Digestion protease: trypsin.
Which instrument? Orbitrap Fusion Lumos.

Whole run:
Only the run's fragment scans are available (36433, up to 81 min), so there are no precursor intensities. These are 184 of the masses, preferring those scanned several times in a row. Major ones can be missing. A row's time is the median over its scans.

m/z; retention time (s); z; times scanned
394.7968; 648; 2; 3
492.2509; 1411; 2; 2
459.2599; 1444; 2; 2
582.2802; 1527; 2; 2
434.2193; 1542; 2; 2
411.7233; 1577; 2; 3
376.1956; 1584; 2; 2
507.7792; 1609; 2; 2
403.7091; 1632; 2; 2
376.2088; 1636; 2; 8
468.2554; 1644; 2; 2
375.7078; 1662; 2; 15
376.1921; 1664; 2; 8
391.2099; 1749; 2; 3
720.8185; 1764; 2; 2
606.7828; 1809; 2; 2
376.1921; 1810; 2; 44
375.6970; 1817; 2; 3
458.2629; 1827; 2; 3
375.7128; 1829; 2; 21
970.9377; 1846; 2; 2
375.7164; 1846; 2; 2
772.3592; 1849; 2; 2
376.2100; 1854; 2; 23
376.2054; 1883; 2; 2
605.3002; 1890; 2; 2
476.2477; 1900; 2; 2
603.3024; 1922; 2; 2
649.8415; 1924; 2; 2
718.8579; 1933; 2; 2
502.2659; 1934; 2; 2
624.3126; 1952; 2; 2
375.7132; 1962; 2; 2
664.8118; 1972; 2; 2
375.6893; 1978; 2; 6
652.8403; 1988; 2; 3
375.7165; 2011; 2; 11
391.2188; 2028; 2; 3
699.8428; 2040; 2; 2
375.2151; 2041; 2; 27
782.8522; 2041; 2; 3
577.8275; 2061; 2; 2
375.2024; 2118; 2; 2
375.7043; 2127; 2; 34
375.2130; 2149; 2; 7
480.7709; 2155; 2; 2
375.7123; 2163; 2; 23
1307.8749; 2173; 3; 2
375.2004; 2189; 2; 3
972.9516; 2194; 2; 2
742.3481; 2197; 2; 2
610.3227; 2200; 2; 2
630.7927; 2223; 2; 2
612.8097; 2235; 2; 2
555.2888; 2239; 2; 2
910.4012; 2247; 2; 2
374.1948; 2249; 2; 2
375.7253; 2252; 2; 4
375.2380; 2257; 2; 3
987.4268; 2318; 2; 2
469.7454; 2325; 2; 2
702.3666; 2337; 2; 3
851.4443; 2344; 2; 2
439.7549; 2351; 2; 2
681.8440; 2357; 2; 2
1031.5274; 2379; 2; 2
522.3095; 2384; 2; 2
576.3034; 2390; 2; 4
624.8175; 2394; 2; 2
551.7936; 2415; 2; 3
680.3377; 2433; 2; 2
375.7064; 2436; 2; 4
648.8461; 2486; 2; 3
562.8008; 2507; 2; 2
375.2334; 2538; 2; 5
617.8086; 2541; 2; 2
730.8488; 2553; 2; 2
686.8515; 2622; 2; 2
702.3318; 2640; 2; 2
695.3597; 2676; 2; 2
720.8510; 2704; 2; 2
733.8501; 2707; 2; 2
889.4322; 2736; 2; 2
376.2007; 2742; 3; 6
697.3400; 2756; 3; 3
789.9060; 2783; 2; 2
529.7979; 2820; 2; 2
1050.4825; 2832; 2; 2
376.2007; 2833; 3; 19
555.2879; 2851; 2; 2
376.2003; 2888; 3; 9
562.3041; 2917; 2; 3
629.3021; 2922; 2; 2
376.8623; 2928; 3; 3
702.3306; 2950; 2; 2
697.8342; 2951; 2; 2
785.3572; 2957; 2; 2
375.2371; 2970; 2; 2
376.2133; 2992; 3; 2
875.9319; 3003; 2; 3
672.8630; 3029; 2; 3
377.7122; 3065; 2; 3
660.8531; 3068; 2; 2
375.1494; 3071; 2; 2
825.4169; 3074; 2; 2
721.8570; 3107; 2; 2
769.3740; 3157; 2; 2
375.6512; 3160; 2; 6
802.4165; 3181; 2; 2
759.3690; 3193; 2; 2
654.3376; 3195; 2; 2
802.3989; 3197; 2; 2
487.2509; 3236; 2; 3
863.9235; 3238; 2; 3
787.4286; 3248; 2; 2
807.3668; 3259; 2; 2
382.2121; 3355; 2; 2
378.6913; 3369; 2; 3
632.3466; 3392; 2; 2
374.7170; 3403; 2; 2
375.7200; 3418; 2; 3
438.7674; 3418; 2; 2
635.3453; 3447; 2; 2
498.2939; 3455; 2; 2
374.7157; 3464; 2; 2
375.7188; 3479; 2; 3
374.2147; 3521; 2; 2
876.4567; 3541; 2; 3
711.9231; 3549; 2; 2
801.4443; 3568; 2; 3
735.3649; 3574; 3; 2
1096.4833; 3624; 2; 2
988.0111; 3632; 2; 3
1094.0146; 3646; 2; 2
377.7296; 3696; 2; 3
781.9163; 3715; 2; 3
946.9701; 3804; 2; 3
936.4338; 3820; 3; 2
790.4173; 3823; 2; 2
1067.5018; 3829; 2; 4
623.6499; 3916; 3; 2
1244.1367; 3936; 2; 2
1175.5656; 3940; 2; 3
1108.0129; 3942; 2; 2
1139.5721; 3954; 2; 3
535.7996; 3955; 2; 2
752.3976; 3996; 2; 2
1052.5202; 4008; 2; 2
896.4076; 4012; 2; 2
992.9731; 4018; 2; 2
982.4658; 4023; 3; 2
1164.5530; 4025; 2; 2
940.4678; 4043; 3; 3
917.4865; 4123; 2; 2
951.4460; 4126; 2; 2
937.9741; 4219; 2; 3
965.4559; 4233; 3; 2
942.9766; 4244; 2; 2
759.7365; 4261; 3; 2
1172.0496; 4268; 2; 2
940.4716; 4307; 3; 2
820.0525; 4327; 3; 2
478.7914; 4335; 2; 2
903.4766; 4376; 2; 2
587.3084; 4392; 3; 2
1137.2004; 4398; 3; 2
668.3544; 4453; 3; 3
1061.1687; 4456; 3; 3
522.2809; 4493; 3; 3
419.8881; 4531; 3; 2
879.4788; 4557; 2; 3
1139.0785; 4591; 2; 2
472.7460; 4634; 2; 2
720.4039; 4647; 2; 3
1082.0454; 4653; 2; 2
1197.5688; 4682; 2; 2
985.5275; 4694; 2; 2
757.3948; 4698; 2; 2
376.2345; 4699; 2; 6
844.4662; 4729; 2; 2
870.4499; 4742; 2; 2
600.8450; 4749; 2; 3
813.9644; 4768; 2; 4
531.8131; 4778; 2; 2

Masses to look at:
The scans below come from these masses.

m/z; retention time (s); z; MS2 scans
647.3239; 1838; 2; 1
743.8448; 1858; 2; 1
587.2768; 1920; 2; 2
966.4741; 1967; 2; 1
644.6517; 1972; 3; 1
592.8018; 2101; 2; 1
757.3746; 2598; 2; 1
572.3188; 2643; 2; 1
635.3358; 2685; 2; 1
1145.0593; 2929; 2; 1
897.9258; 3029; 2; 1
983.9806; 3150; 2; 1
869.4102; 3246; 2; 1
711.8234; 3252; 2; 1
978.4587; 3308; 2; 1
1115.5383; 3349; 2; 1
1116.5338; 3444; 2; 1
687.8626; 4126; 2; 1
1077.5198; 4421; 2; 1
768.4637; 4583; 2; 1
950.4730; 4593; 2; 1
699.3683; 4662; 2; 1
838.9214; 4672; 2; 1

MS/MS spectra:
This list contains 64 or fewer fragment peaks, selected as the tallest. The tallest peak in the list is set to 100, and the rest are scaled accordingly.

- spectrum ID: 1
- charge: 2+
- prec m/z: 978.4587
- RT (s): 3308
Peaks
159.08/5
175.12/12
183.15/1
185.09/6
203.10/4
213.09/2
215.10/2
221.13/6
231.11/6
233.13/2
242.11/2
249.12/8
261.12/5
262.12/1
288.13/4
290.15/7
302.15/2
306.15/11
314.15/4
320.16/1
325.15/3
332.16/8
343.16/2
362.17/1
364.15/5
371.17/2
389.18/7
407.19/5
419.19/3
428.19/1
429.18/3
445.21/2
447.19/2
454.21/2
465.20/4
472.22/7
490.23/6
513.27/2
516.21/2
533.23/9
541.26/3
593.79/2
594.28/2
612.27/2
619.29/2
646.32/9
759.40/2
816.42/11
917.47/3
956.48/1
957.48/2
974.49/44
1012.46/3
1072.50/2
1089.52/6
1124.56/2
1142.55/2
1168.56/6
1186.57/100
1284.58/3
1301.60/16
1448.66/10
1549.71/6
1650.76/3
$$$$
Assignments: nothing assigned
Candidate sequences: unassigned

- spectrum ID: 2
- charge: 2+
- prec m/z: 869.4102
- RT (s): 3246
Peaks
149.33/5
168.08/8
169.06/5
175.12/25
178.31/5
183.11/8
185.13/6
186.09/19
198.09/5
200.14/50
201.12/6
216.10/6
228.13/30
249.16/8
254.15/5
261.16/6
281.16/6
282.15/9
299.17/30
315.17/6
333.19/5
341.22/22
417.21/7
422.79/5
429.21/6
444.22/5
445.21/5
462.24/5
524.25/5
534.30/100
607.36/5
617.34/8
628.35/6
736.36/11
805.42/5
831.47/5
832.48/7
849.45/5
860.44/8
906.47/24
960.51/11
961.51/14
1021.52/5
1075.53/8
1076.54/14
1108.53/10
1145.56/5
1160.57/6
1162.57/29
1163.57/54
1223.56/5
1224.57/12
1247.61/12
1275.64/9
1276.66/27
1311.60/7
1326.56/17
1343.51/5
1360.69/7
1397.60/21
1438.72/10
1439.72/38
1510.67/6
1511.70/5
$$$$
Assignments:
y1 +R 175.12
y4 +PYV 534.30
y6 +SD 736.36
y7 +L 849.45
y8 +G 906.47
y10 +SD 1108.53
y11 +D 1223.56
y12 +C 1326.56
y13 +A 1397.60
y14 +L 1510.67
b2 +NL 228.13
b3 +L 341.22
a2 200.14
Candidate sequences:
1. NLLACDSDGLSDPYVR, 0.99

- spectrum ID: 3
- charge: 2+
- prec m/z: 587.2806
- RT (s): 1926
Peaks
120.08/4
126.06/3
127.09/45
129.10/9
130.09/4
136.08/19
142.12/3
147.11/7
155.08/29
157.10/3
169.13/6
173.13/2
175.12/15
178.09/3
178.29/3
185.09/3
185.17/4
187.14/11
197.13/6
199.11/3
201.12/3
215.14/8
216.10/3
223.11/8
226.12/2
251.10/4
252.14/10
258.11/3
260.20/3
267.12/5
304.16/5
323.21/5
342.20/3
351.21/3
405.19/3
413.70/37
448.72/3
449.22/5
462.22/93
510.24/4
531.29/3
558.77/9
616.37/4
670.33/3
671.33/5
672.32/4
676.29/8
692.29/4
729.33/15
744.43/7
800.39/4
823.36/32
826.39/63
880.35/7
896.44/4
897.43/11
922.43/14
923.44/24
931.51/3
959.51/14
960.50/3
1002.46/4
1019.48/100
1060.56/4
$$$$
Assignments:
y1 +R 175.12
y2 +E 304.16
y5 +NEE 676.29
y6 +F 823.36
y7 +V 922.43
y8 +P 1019.48
y8^2+ 510.24
y9^2+ +P 558.77
b2 +GP 155.08
b3 +P 252.14
b4 +V 351.21
y8-NH3 1002.46
a2 127.09
a4 323.21
F immonium 120.08
Candidate sequences:
1. GPPVFNEEER, 0.99

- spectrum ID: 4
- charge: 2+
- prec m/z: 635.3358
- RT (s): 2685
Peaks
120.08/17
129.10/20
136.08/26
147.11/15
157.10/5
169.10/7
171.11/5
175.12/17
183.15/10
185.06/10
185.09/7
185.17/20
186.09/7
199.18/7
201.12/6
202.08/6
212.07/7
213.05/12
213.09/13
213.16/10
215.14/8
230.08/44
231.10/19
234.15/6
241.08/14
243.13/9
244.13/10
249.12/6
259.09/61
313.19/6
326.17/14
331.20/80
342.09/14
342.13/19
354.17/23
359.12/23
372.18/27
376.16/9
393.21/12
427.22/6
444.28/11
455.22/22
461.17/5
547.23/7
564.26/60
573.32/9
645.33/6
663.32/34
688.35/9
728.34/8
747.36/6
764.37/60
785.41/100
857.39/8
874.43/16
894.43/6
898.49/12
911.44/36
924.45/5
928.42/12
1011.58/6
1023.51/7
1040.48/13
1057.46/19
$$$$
Assignments:
y1 +K 147.11
y2 +S 234.15
y3 +P 331.20
y4 +L 444.28
y5 +E 573.32
y6 +D 688.35
y7 +P 785.41
y7^2+ 393.21
y8 +L 898.49
y9 +L 1011.58
b2 +EE 259.09
b3 +L 372.18
y1-H2O 129.10
y3-H2O 313.19
b2-H2O 241.08
b3-H2O 354.17
a2 231.10
int. LPD 326.17
int. PDE 342.13
int. ELPS 427.22
int. LPDE 455.22
Candidate sequences:
1. EELLPDELPSK, 0.99

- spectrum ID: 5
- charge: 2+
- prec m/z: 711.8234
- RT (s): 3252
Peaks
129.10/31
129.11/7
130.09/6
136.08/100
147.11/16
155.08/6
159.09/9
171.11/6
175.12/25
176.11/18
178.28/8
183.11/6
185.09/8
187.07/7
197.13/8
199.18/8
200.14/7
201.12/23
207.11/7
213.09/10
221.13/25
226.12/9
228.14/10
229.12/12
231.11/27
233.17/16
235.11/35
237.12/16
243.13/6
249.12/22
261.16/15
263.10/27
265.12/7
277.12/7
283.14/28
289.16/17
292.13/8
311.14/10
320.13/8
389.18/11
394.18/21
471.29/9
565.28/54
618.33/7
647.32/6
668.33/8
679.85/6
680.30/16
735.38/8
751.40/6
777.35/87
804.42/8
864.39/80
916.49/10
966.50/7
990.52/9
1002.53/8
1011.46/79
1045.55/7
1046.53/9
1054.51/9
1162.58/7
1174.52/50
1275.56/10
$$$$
Assignments:
y1 +R 175.12
y3 +GG 289.16
y5 +FE 565.28
y6 +D 680.30
y7 +P 777.35
y7^2+ 389.18
y8 +S 864.39
y9 +F 1011.46
y10 +Y 1174.52
y11 +T 1275.56
b2 +FT 249.12
b2-H2O 231.11
b3-H2O 394.18
a2 221.13
int. SP 185.09
int. EG 187.07
int. FS-CO 207.11
int. PD 213.09
int. FS 235.11
int. TY-CO 237.12
int. DF 263.10
int. TY 265.12
int. YF-CO 283.14
int. YF 311.14
Y immonium 136.08
Candidate sequences:
1. FTYFSPDFEGGR, 0.99

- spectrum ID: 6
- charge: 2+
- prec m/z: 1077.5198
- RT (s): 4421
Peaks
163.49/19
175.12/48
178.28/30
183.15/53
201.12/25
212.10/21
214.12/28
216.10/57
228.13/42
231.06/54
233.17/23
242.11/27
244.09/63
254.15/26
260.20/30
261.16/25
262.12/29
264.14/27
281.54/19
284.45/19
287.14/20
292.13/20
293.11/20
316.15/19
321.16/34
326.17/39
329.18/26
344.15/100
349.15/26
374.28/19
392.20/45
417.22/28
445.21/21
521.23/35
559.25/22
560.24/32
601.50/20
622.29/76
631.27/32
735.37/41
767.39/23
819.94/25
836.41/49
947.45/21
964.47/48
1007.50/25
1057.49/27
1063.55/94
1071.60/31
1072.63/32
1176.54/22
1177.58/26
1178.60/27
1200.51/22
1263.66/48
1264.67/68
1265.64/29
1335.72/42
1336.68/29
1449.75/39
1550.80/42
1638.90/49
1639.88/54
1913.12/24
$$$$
Assignments:
y3 +CAK 321.16
y4 +A 392.20
y5 +E 521.23
y6 +T 622.29
y7 +L 735.37
y8 +T 836.41
y9 +Q 964.47
y10 +V 1063.55
y12 +SI 1263.66
b2 +DD 231.06
b3 +L 344.15
y2-NH3 201.12
y9-NH3 947.45
a3 316.15
int. VQT 329.18
y12 iso1 1264.67
Candidate sequences:
1. DDLFNTNASIVQTLTEACAK, 0.99

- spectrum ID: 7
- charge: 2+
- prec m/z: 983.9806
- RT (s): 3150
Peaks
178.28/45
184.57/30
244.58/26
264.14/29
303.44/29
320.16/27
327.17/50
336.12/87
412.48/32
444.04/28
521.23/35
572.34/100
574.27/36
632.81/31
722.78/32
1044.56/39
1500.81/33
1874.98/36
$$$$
Assignments: nothing assigned
Candidate sequences: unidentified

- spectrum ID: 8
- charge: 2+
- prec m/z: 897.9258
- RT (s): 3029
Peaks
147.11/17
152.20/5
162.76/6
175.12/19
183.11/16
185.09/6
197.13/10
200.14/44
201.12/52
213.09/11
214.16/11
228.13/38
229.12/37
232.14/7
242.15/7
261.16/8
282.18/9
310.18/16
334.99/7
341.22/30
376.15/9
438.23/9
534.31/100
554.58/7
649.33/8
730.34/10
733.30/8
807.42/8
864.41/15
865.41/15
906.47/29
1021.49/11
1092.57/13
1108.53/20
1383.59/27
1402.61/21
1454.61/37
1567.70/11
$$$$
Against scan 2, the neutral mass is about 57.03 Da heavier. Recurring here: that scan's b2, b3, y1, y4, y8 and y10. Shifted by that mass: that scan's y12 to 1383.59, y13 to 1454.61, y14 to 1567.70.
Assignments:
y1 +R 175.12
y4 +PYV 534.31
y5 +D 649.33
y8 +GLS 906.47
y9 +D 1021.49
y10 +S 1108.53
y12 +C(cam)D 1383.59
y13 +A 1454.61
y14 +L 1567.70
b2 +NL 228.13
b3 +L 341.22
a2 200.14
int. LS-H2O 183.11
int. DP-CO 185.09
int. LS 201.12
int. DP 213.09
Candidate sequences:
1. NLLAC(cam)DSDGLSDPYVR, 0.99

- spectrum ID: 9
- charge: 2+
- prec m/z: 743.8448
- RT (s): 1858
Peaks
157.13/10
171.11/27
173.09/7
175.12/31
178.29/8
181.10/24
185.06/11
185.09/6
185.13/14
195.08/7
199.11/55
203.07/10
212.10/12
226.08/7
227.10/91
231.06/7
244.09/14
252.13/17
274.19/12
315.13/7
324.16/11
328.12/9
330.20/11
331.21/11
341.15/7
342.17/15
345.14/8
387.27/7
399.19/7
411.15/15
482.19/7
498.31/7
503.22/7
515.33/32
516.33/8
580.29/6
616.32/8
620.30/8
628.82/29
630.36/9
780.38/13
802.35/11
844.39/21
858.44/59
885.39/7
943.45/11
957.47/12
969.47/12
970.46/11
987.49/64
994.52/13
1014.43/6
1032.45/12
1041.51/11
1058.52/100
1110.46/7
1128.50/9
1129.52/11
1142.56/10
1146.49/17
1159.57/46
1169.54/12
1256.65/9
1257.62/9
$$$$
Assignments:
y1 +R 175.12
y3 +VI 387.27
y4 +Q 515.33
y5 +D 630.36
y7 +NN 858.44
y8 +E 987.49
y9 +A 1058.52
y10 +T 1159.57
y10^2+ 580.29
y11^2+ +P 628.82
b2 +DD 231.06
b3 +P 328.12
y4-NH3 498.31
y8-H2O 969.47
y8-NH3 970.46
y11-NH3^2+ 620.30
b4-H2O 411.15
b5-H2O 482.19
a2 203.07
int. PT-CO 171.11
int. TA 173.09
int. PT-H2O 181.10
int. PT 199.11
int. EN-H2O 226.08
int. EN 244.09
int. AEN 315.13
Candidate sequences:
1. DDPTAENNDQVIR, 0.99

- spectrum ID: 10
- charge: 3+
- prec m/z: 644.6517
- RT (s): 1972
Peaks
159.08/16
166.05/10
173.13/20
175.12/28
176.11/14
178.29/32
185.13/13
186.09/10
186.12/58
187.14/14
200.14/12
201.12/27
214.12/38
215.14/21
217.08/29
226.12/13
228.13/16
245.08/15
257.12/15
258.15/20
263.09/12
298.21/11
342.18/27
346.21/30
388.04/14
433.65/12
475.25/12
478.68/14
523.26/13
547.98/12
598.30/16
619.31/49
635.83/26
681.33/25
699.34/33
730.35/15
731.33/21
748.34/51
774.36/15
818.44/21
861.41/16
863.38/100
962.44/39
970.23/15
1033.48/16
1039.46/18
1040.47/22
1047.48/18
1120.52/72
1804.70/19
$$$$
Assignments: nothing assigned
Candidate sequences: not identified

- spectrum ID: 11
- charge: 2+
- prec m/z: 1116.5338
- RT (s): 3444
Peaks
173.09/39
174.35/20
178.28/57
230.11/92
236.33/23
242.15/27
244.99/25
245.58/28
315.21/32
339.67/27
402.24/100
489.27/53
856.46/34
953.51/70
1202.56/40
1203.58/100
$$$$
Assignments:
y4 402.24
y5 +S 489.27
y11 1202.56
b2 +TA 173.09
b3 +G 230.11
int. AGL 242.15
Candidate sequences:
1. TAGLLGTNN(deam)GEPSDDWLSPTGK selected as M+1, 0.45
2. TAGLLGTN(deam)NGEPSDDWLSPTGK selected as M+1, 0.10

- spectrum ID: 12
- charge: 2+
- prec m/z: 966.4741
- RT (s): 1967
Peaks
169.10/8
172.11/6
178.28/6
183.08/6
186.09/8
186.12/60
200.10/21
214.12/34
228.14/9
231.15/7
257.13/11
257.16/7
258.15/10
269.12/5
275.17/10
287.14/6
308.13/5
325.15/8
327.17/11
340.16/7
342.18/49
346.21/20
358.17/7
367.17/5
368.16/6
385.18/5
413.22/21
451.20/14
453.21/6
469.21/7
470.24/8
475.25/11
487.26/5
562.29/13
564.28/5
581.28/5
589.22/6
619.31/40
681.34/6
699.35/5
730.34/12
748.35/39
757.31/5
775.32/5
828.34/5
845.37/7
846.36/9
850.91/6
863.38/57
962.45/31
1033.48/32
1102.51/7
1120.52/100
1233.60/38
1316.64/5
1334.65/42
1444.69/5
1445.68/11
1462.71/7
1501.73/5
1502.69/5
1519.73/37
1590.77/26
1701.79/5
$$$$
Assignments: nothing assigned
Candidate sequences: unassigned

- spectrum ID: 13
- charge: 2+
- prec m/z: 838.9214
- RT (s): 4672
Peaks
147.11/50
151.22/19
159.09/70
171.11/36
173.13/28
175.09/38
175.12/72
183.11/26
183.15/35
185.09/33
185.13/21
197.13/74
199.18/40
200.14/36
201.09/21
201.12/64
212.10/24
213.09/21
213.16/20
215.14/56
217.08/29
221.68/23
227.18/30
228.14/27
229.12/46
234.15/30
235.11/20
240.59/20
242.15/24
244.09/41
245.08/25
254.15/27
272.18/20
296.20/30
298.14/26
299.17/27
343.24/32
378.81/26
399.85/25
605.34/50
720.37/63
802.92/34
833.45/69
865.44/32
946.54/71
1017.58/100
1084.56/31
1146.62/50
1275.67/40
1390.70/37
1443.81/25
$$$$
Assignments:
y1 +R 175.12
y5 605.34
y6 +D 720.37
y7 +I 833.45
y8 +L 946.54
y9 +A 1017.58
y10 +E 1146.62
y11 +E 1275.67
y12 +D 1390.70
Candidate sequences:
1. GAGTDEEALIDILCTR, 0.99

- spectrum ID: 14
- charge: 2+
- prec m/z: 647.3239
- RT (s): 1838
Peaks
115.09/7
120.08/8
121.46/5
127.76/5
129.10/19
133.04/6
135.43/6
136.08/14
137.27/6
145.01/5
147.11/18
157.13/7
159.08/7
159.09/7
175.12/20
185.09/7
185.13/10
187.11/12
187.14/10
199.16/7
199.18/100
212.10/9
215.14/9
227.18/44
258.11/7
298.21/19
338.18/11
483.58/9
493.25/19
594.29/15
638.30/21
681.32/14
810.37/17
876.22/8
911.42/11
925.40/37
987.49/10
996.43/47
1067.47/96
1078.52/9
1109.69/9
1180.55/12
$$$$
Assignments:
y1 +K 147.11
y5 493.25
y6 +T 594.29
y7 +S 681.32
y8 +E 810.37
y9 +D 925.40
y10 +A 996.43
y11 +A 1067.47
y12 +L 1180.55
b2 +IL 227.18
b3 +A 298.21
y1-H2O 129.10
y2-NH3 187.11
a2 199.18
int. LA-CO 157.13
int. TG 159.08
int. LA 185.13
int. AAD 258.11
Candidate sequences:
1. ILAADESTGTMGK, 0.99

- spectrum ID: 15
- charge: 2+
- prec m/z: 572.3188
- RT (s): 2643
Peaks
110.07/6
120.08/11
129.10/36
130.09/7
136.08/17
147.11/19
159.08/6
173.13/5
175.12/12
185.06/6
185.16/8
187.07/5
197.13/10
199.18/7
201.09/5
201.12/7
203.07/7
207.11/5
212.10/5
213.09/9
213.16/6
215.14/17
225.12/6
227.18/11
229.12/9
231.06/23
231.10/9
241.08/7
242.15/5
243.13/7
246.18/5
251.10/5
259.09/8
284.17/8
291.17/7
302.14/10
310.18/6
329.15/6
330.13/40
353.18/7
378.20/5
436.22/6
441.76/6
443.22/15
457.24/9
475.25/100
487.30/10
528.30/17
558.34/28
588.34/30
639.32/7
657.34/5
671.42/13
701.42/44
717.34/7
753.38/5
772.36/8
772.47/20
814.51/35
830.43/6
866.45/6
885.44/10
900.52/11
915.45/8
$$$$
Assignments:
y1 +K 147.11
y3 +GS 291.17
y4 +S 378.20
y5 +P 475.25
y6 +I 588.34
y7 +L 701.42
y8 +I 814.51
b2 +DD 231.06
b3 +V 330.13
b4 +I 443.22
y1-H2O 129.10
y1-NH3 130.09
y5-H2O 457.24
a2 203.07
a3 302.14
int. VI-CO 185.16
int. IL-CO 199.18
int. VI 213.16
int. IL 227.18
int. PSGS 329.15
Candidate sequences:
1. DDVILIPSGSK, 0.99

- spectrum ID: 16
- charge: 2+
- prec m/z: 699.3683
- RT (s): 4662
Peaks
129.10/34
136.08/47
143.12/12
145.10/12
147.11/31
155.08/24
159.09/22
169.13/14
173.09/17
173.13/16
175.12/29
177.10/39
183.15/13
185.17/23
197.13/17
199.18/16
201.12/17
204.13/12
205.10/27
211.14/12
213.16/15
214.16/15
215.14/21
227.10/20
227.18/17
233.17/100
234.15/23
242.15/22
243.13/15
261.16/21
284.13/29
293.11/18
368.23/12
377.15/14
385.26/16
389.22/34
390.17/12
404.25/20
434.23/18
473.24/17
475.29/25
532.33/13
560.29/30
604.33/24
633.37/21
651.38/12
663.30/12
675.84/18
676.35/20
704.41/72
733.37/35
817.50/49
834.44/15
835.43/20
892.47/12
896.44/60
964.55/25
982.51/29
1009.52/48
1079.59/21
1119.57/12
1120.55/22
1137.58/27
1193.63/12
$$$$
Assignments:
y1 +K 147.11
y2 +S 234.15
y4 +GI 404.25
y5 +A 475.29
y6 +E 604.33
y7 +E 733.37
y8 +Y 896.44
y9 +L 1009.52
y10 +Q 1137.58
b2 +FI 261.16
b3 +Q 389.22
y1-H2O 129.10
y10-H2O 1119.57
y10-NH3 1120.55
y10-H2O^2+ 560.29
a2 233.17
int. AGI 242.15
Y immonium 136.08
Candidate sequences:
1. FIQLYEEAGISK, 0.99

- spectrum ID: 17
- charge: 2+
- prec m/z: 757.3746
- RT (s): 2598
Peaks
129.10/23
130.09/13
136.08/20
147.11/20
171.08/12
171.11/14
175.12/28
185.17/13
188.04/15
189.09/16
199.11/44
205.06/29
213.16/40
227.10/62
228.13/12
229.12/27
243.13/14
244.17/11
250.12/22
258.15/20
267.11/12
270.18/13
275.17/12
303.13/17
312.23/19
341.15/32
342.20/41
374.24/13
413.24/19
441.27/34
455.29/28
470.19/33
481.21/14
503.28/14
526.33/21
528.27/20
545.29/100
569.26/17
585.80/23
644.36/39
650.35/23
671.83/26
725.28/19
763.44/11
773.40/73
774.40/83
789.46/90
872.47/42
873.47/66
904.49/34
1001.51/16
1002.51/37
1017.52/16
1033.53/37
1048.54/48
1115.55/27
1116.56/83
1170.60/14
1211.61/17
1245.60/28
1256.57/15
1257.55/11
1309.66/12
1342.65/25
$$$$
Assignments:
y1 +K 147.11
y2 +Q 275.17
y3 +V 374.24
y4 +E 503.28
y5 +F 650.35
y6 +L 763.44
y9 +GNN 1048.54
y10 +Y 1211.61
b2 +ST 189.09
b3 +N 303.13
y1-H2O 129.10
y1-NH3 130.09
y2-NH3 258.15
b2-H2O 171.08
Y immonium 136.08
Candidate sequences:
1. STNYGNNLFEVQK, 0.90

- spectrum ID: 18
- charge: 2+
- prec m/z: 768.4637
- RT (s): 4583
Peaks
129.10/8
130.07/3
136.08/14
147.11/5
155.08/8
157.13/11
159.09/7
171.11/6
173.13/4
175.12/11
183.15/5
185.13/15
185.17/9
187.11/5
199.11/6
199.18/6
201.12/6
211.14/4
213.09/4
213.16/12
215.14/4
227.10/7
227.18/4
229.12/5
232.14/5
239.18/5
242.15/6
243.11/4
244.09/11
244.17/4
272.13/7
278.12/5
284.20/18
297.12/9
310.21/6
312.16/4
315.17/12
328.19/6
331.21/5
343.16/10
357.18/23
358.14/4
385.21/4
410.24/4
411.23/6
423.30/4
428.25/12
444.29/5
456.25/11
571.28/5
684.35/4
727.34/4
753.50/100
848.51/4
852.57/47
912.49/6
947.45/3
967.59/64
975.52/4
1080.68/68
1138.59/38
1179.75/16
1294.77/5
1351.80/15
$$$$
Assignments:
y1 +R 175.12
y2 +G 232.14
y3 +V 331.21
y4 +I 444.29
y7 +PIV 753.50
y8 +V 852.57
y9 +D 967.59
y10 +L 1080.68
y11 +V 1179.75
y12 +D 1294.77
y13 +G 1351.80
b2 +LA 185.13
b3 +G 242.15
b4 +D 357.18
b5 +V 456.25
b7 +LD 684.35
a2 157.13
a5 428.25
int. PI-CO 183.15
int. VL-CO 185.17
int. LD-CO 201.12
int. PI 211.14
int. VL 213.16
int. LD 229.12
int. AGD 244.09
int. GDV 272.13
int. VPI 310.21
int. DVP 312.16
int. DVL 328.19
int. AGDV 343.16
int. GDVL 385.21
Candidate sequences:
1. LAGDVLDVPIVIVGR, 0.99

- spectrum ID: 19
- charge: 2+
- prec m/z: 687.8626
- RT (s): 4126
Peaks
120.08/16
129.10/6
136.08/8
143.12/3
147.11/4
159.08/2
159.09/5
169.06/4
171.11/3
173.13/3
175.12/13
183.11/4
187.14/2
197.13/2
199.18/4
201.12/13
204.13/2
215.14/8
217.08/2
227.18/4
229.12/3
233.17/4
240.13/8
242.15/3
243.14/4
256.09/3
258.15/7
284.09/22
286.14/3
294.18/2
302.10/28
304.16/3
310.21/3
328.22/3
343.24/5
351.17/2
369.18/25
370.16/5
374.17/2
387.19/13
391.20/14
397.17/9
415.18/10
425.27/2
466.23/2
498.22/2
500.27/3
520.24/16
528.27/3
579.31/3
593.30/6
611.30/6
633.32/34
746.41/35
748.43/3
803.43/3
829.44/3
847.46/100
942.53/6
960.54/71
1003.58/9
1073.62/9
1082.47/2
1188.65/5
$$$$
Assignments: nothing assigned
Candidate sequences: no confident match

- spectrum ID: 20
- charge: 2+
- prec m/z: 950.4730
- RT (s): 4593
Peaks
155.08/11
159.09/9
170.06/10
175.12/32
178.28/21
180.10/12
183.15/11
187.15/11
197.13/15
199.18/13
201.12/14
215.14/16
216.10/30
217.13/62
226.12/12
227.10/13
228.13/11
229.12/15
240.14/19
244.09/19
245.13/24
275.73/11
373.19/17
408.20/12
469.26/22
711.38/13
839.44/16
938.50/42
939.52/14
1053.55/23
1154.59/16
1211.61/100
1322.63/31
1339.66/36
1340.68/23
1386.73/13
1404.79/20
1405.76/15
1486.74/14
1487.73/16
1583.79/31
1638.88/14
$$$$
Assignments:
y1 +R 175.12
y3 +FF 469.26
y5 +LE 711.38
y6 +Q 839.44
y7 +V 938.50
y8 +D 1053.55
y9 +T 1154.59
y10 +G 1211.61
y11 +Q 1339.66
y12 +F 1486.74
y13 +P 1583.79
y11-NH3 1322.63
int. PF-CO 217.13
int. EP 227.10
int. VQ 228.13
int. PF 245.13
int. PFQ 373.19
W immonium 159.09
y12 iso1 1487.73
Candidate sequences:
1. WEPFQGTDVQLEFFR selected as M+1, 0.90

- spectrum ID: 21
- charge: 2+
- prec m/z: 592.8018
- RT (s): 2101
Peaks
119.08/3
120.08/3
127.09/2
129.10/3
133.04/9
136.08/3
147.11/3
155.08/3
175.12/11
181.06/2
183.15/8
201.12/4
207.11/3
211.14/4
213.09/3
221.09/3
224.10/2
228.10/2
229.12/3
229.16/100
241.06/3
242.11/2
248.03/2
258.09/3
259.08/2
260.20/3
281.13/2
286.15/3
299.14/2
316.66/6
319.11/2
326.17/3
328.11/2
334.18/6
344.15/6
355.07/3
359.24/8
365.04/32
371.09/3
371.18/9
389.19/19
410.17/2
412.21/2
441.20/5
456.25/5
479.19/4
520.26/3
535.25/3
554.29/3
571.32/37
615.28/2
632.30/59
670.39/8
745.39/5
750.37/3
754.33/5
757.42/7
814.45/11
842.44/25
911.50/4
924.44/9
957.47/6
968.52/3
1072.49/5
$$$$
Assignments:
y1 +R 175.12
y3 +LA 359.24
y5 +PD 571.32
y6 +V 670.39
y7 +S 757.42
y8 +G 814.45
y9 +P 911.50
y9^2+ 456.25
y10 +G 968.52
b5-H2O 410.17
Candidate sequences:
1. ESGPGSVPDLAR, 0.99

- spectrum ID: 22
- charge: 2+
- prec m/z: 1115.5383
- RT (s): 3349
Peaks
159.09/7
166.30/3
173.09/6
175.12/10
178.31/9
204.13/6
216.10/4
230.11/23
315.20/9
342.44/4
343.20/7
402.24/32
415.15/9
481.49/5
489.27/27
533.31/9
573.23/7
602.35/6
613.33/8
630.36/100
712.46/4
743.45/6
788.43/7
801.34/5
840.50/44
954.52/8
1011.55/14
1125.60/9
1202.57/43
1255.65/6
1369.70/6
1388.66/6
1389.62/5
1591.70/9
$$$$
Assignments:
y2 +GK 204.13
y4 +PT 402.24
y5 +S 489.27
y6 +L 602.35
y7 +W 788.43
y11 1202.57
b2 +TA 173.09
b3 +G 230.11
b4 +L 343.20
a4 315.20
int. PSDD 415.15
W immonium 159.09
Candidate sequences:
1. TAGLLGTNNGEPSDDWLSPTGK, 0.90

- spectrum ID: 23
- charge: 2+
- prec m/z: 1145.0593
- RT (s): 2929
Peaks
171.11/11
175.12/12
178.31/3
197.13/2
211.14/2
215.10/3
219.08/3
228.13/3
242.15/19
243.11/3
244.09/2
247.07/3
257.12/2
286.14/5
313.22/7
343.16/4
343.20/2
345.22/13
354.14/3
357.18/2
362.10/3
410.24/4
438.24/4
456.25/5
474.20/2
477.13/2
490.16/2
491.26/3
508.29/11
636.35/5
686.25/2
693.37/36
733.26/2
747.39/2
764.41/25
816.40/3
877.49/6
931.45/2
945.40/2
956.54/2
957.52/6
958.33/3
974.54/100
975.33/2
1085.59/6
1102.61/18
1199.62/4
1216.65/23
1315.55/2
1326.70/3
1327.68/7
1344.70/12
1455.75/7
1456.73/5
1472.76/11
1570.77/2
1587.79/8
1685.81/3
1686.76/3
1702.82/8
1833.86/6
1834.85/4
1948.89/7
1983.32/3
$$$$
Assignments: nothing assigned
Candidate sequences: unknown

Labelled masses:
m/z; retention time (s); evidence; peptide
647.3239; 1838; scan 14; ILAADESTGTMGK
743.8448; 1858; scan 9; DDPTAENNDQVIR
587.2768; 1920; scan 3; GPPVFNEEER
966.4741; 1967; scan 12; unlabelled
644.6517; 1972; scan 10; unlabelled
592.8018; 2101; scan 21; ESGPGSVPDLAR
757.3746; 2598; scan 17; STNYGNNLFEVQK
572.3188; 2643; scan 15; DDVILIPSGSK
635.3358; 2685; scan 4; EELLPDELPSK
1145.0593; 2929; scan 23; unlabelled
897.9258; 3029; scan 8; NLLAC(cam)DSDGLSDPYVR
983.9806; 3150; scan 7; unlabelled
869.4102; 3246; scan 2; NLLACDSDGLSDPYVR
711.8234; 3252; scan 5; FTYFSPDFEGGR
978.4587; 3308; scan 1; unlabelled
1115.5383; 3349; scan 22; TAGLLGTNNGEPSDDWLSPTGK
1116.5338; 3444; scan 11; TAGLLGTNN(deam)GEPSDDWLSPTGK selected as M+1 (only a guess)
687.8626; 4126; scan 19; unlabelled
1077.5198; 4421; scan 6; DDLFNTNASIVQTLTEACAK
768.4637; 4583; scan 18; LAGDVLDVPIVIVGR
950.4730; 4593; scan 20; WEPFQGTDVQLEFFR selected as M+1
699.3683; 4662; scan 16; FIQLYEEAGISK
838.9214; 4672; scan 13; GAGTDEEALIDILCTR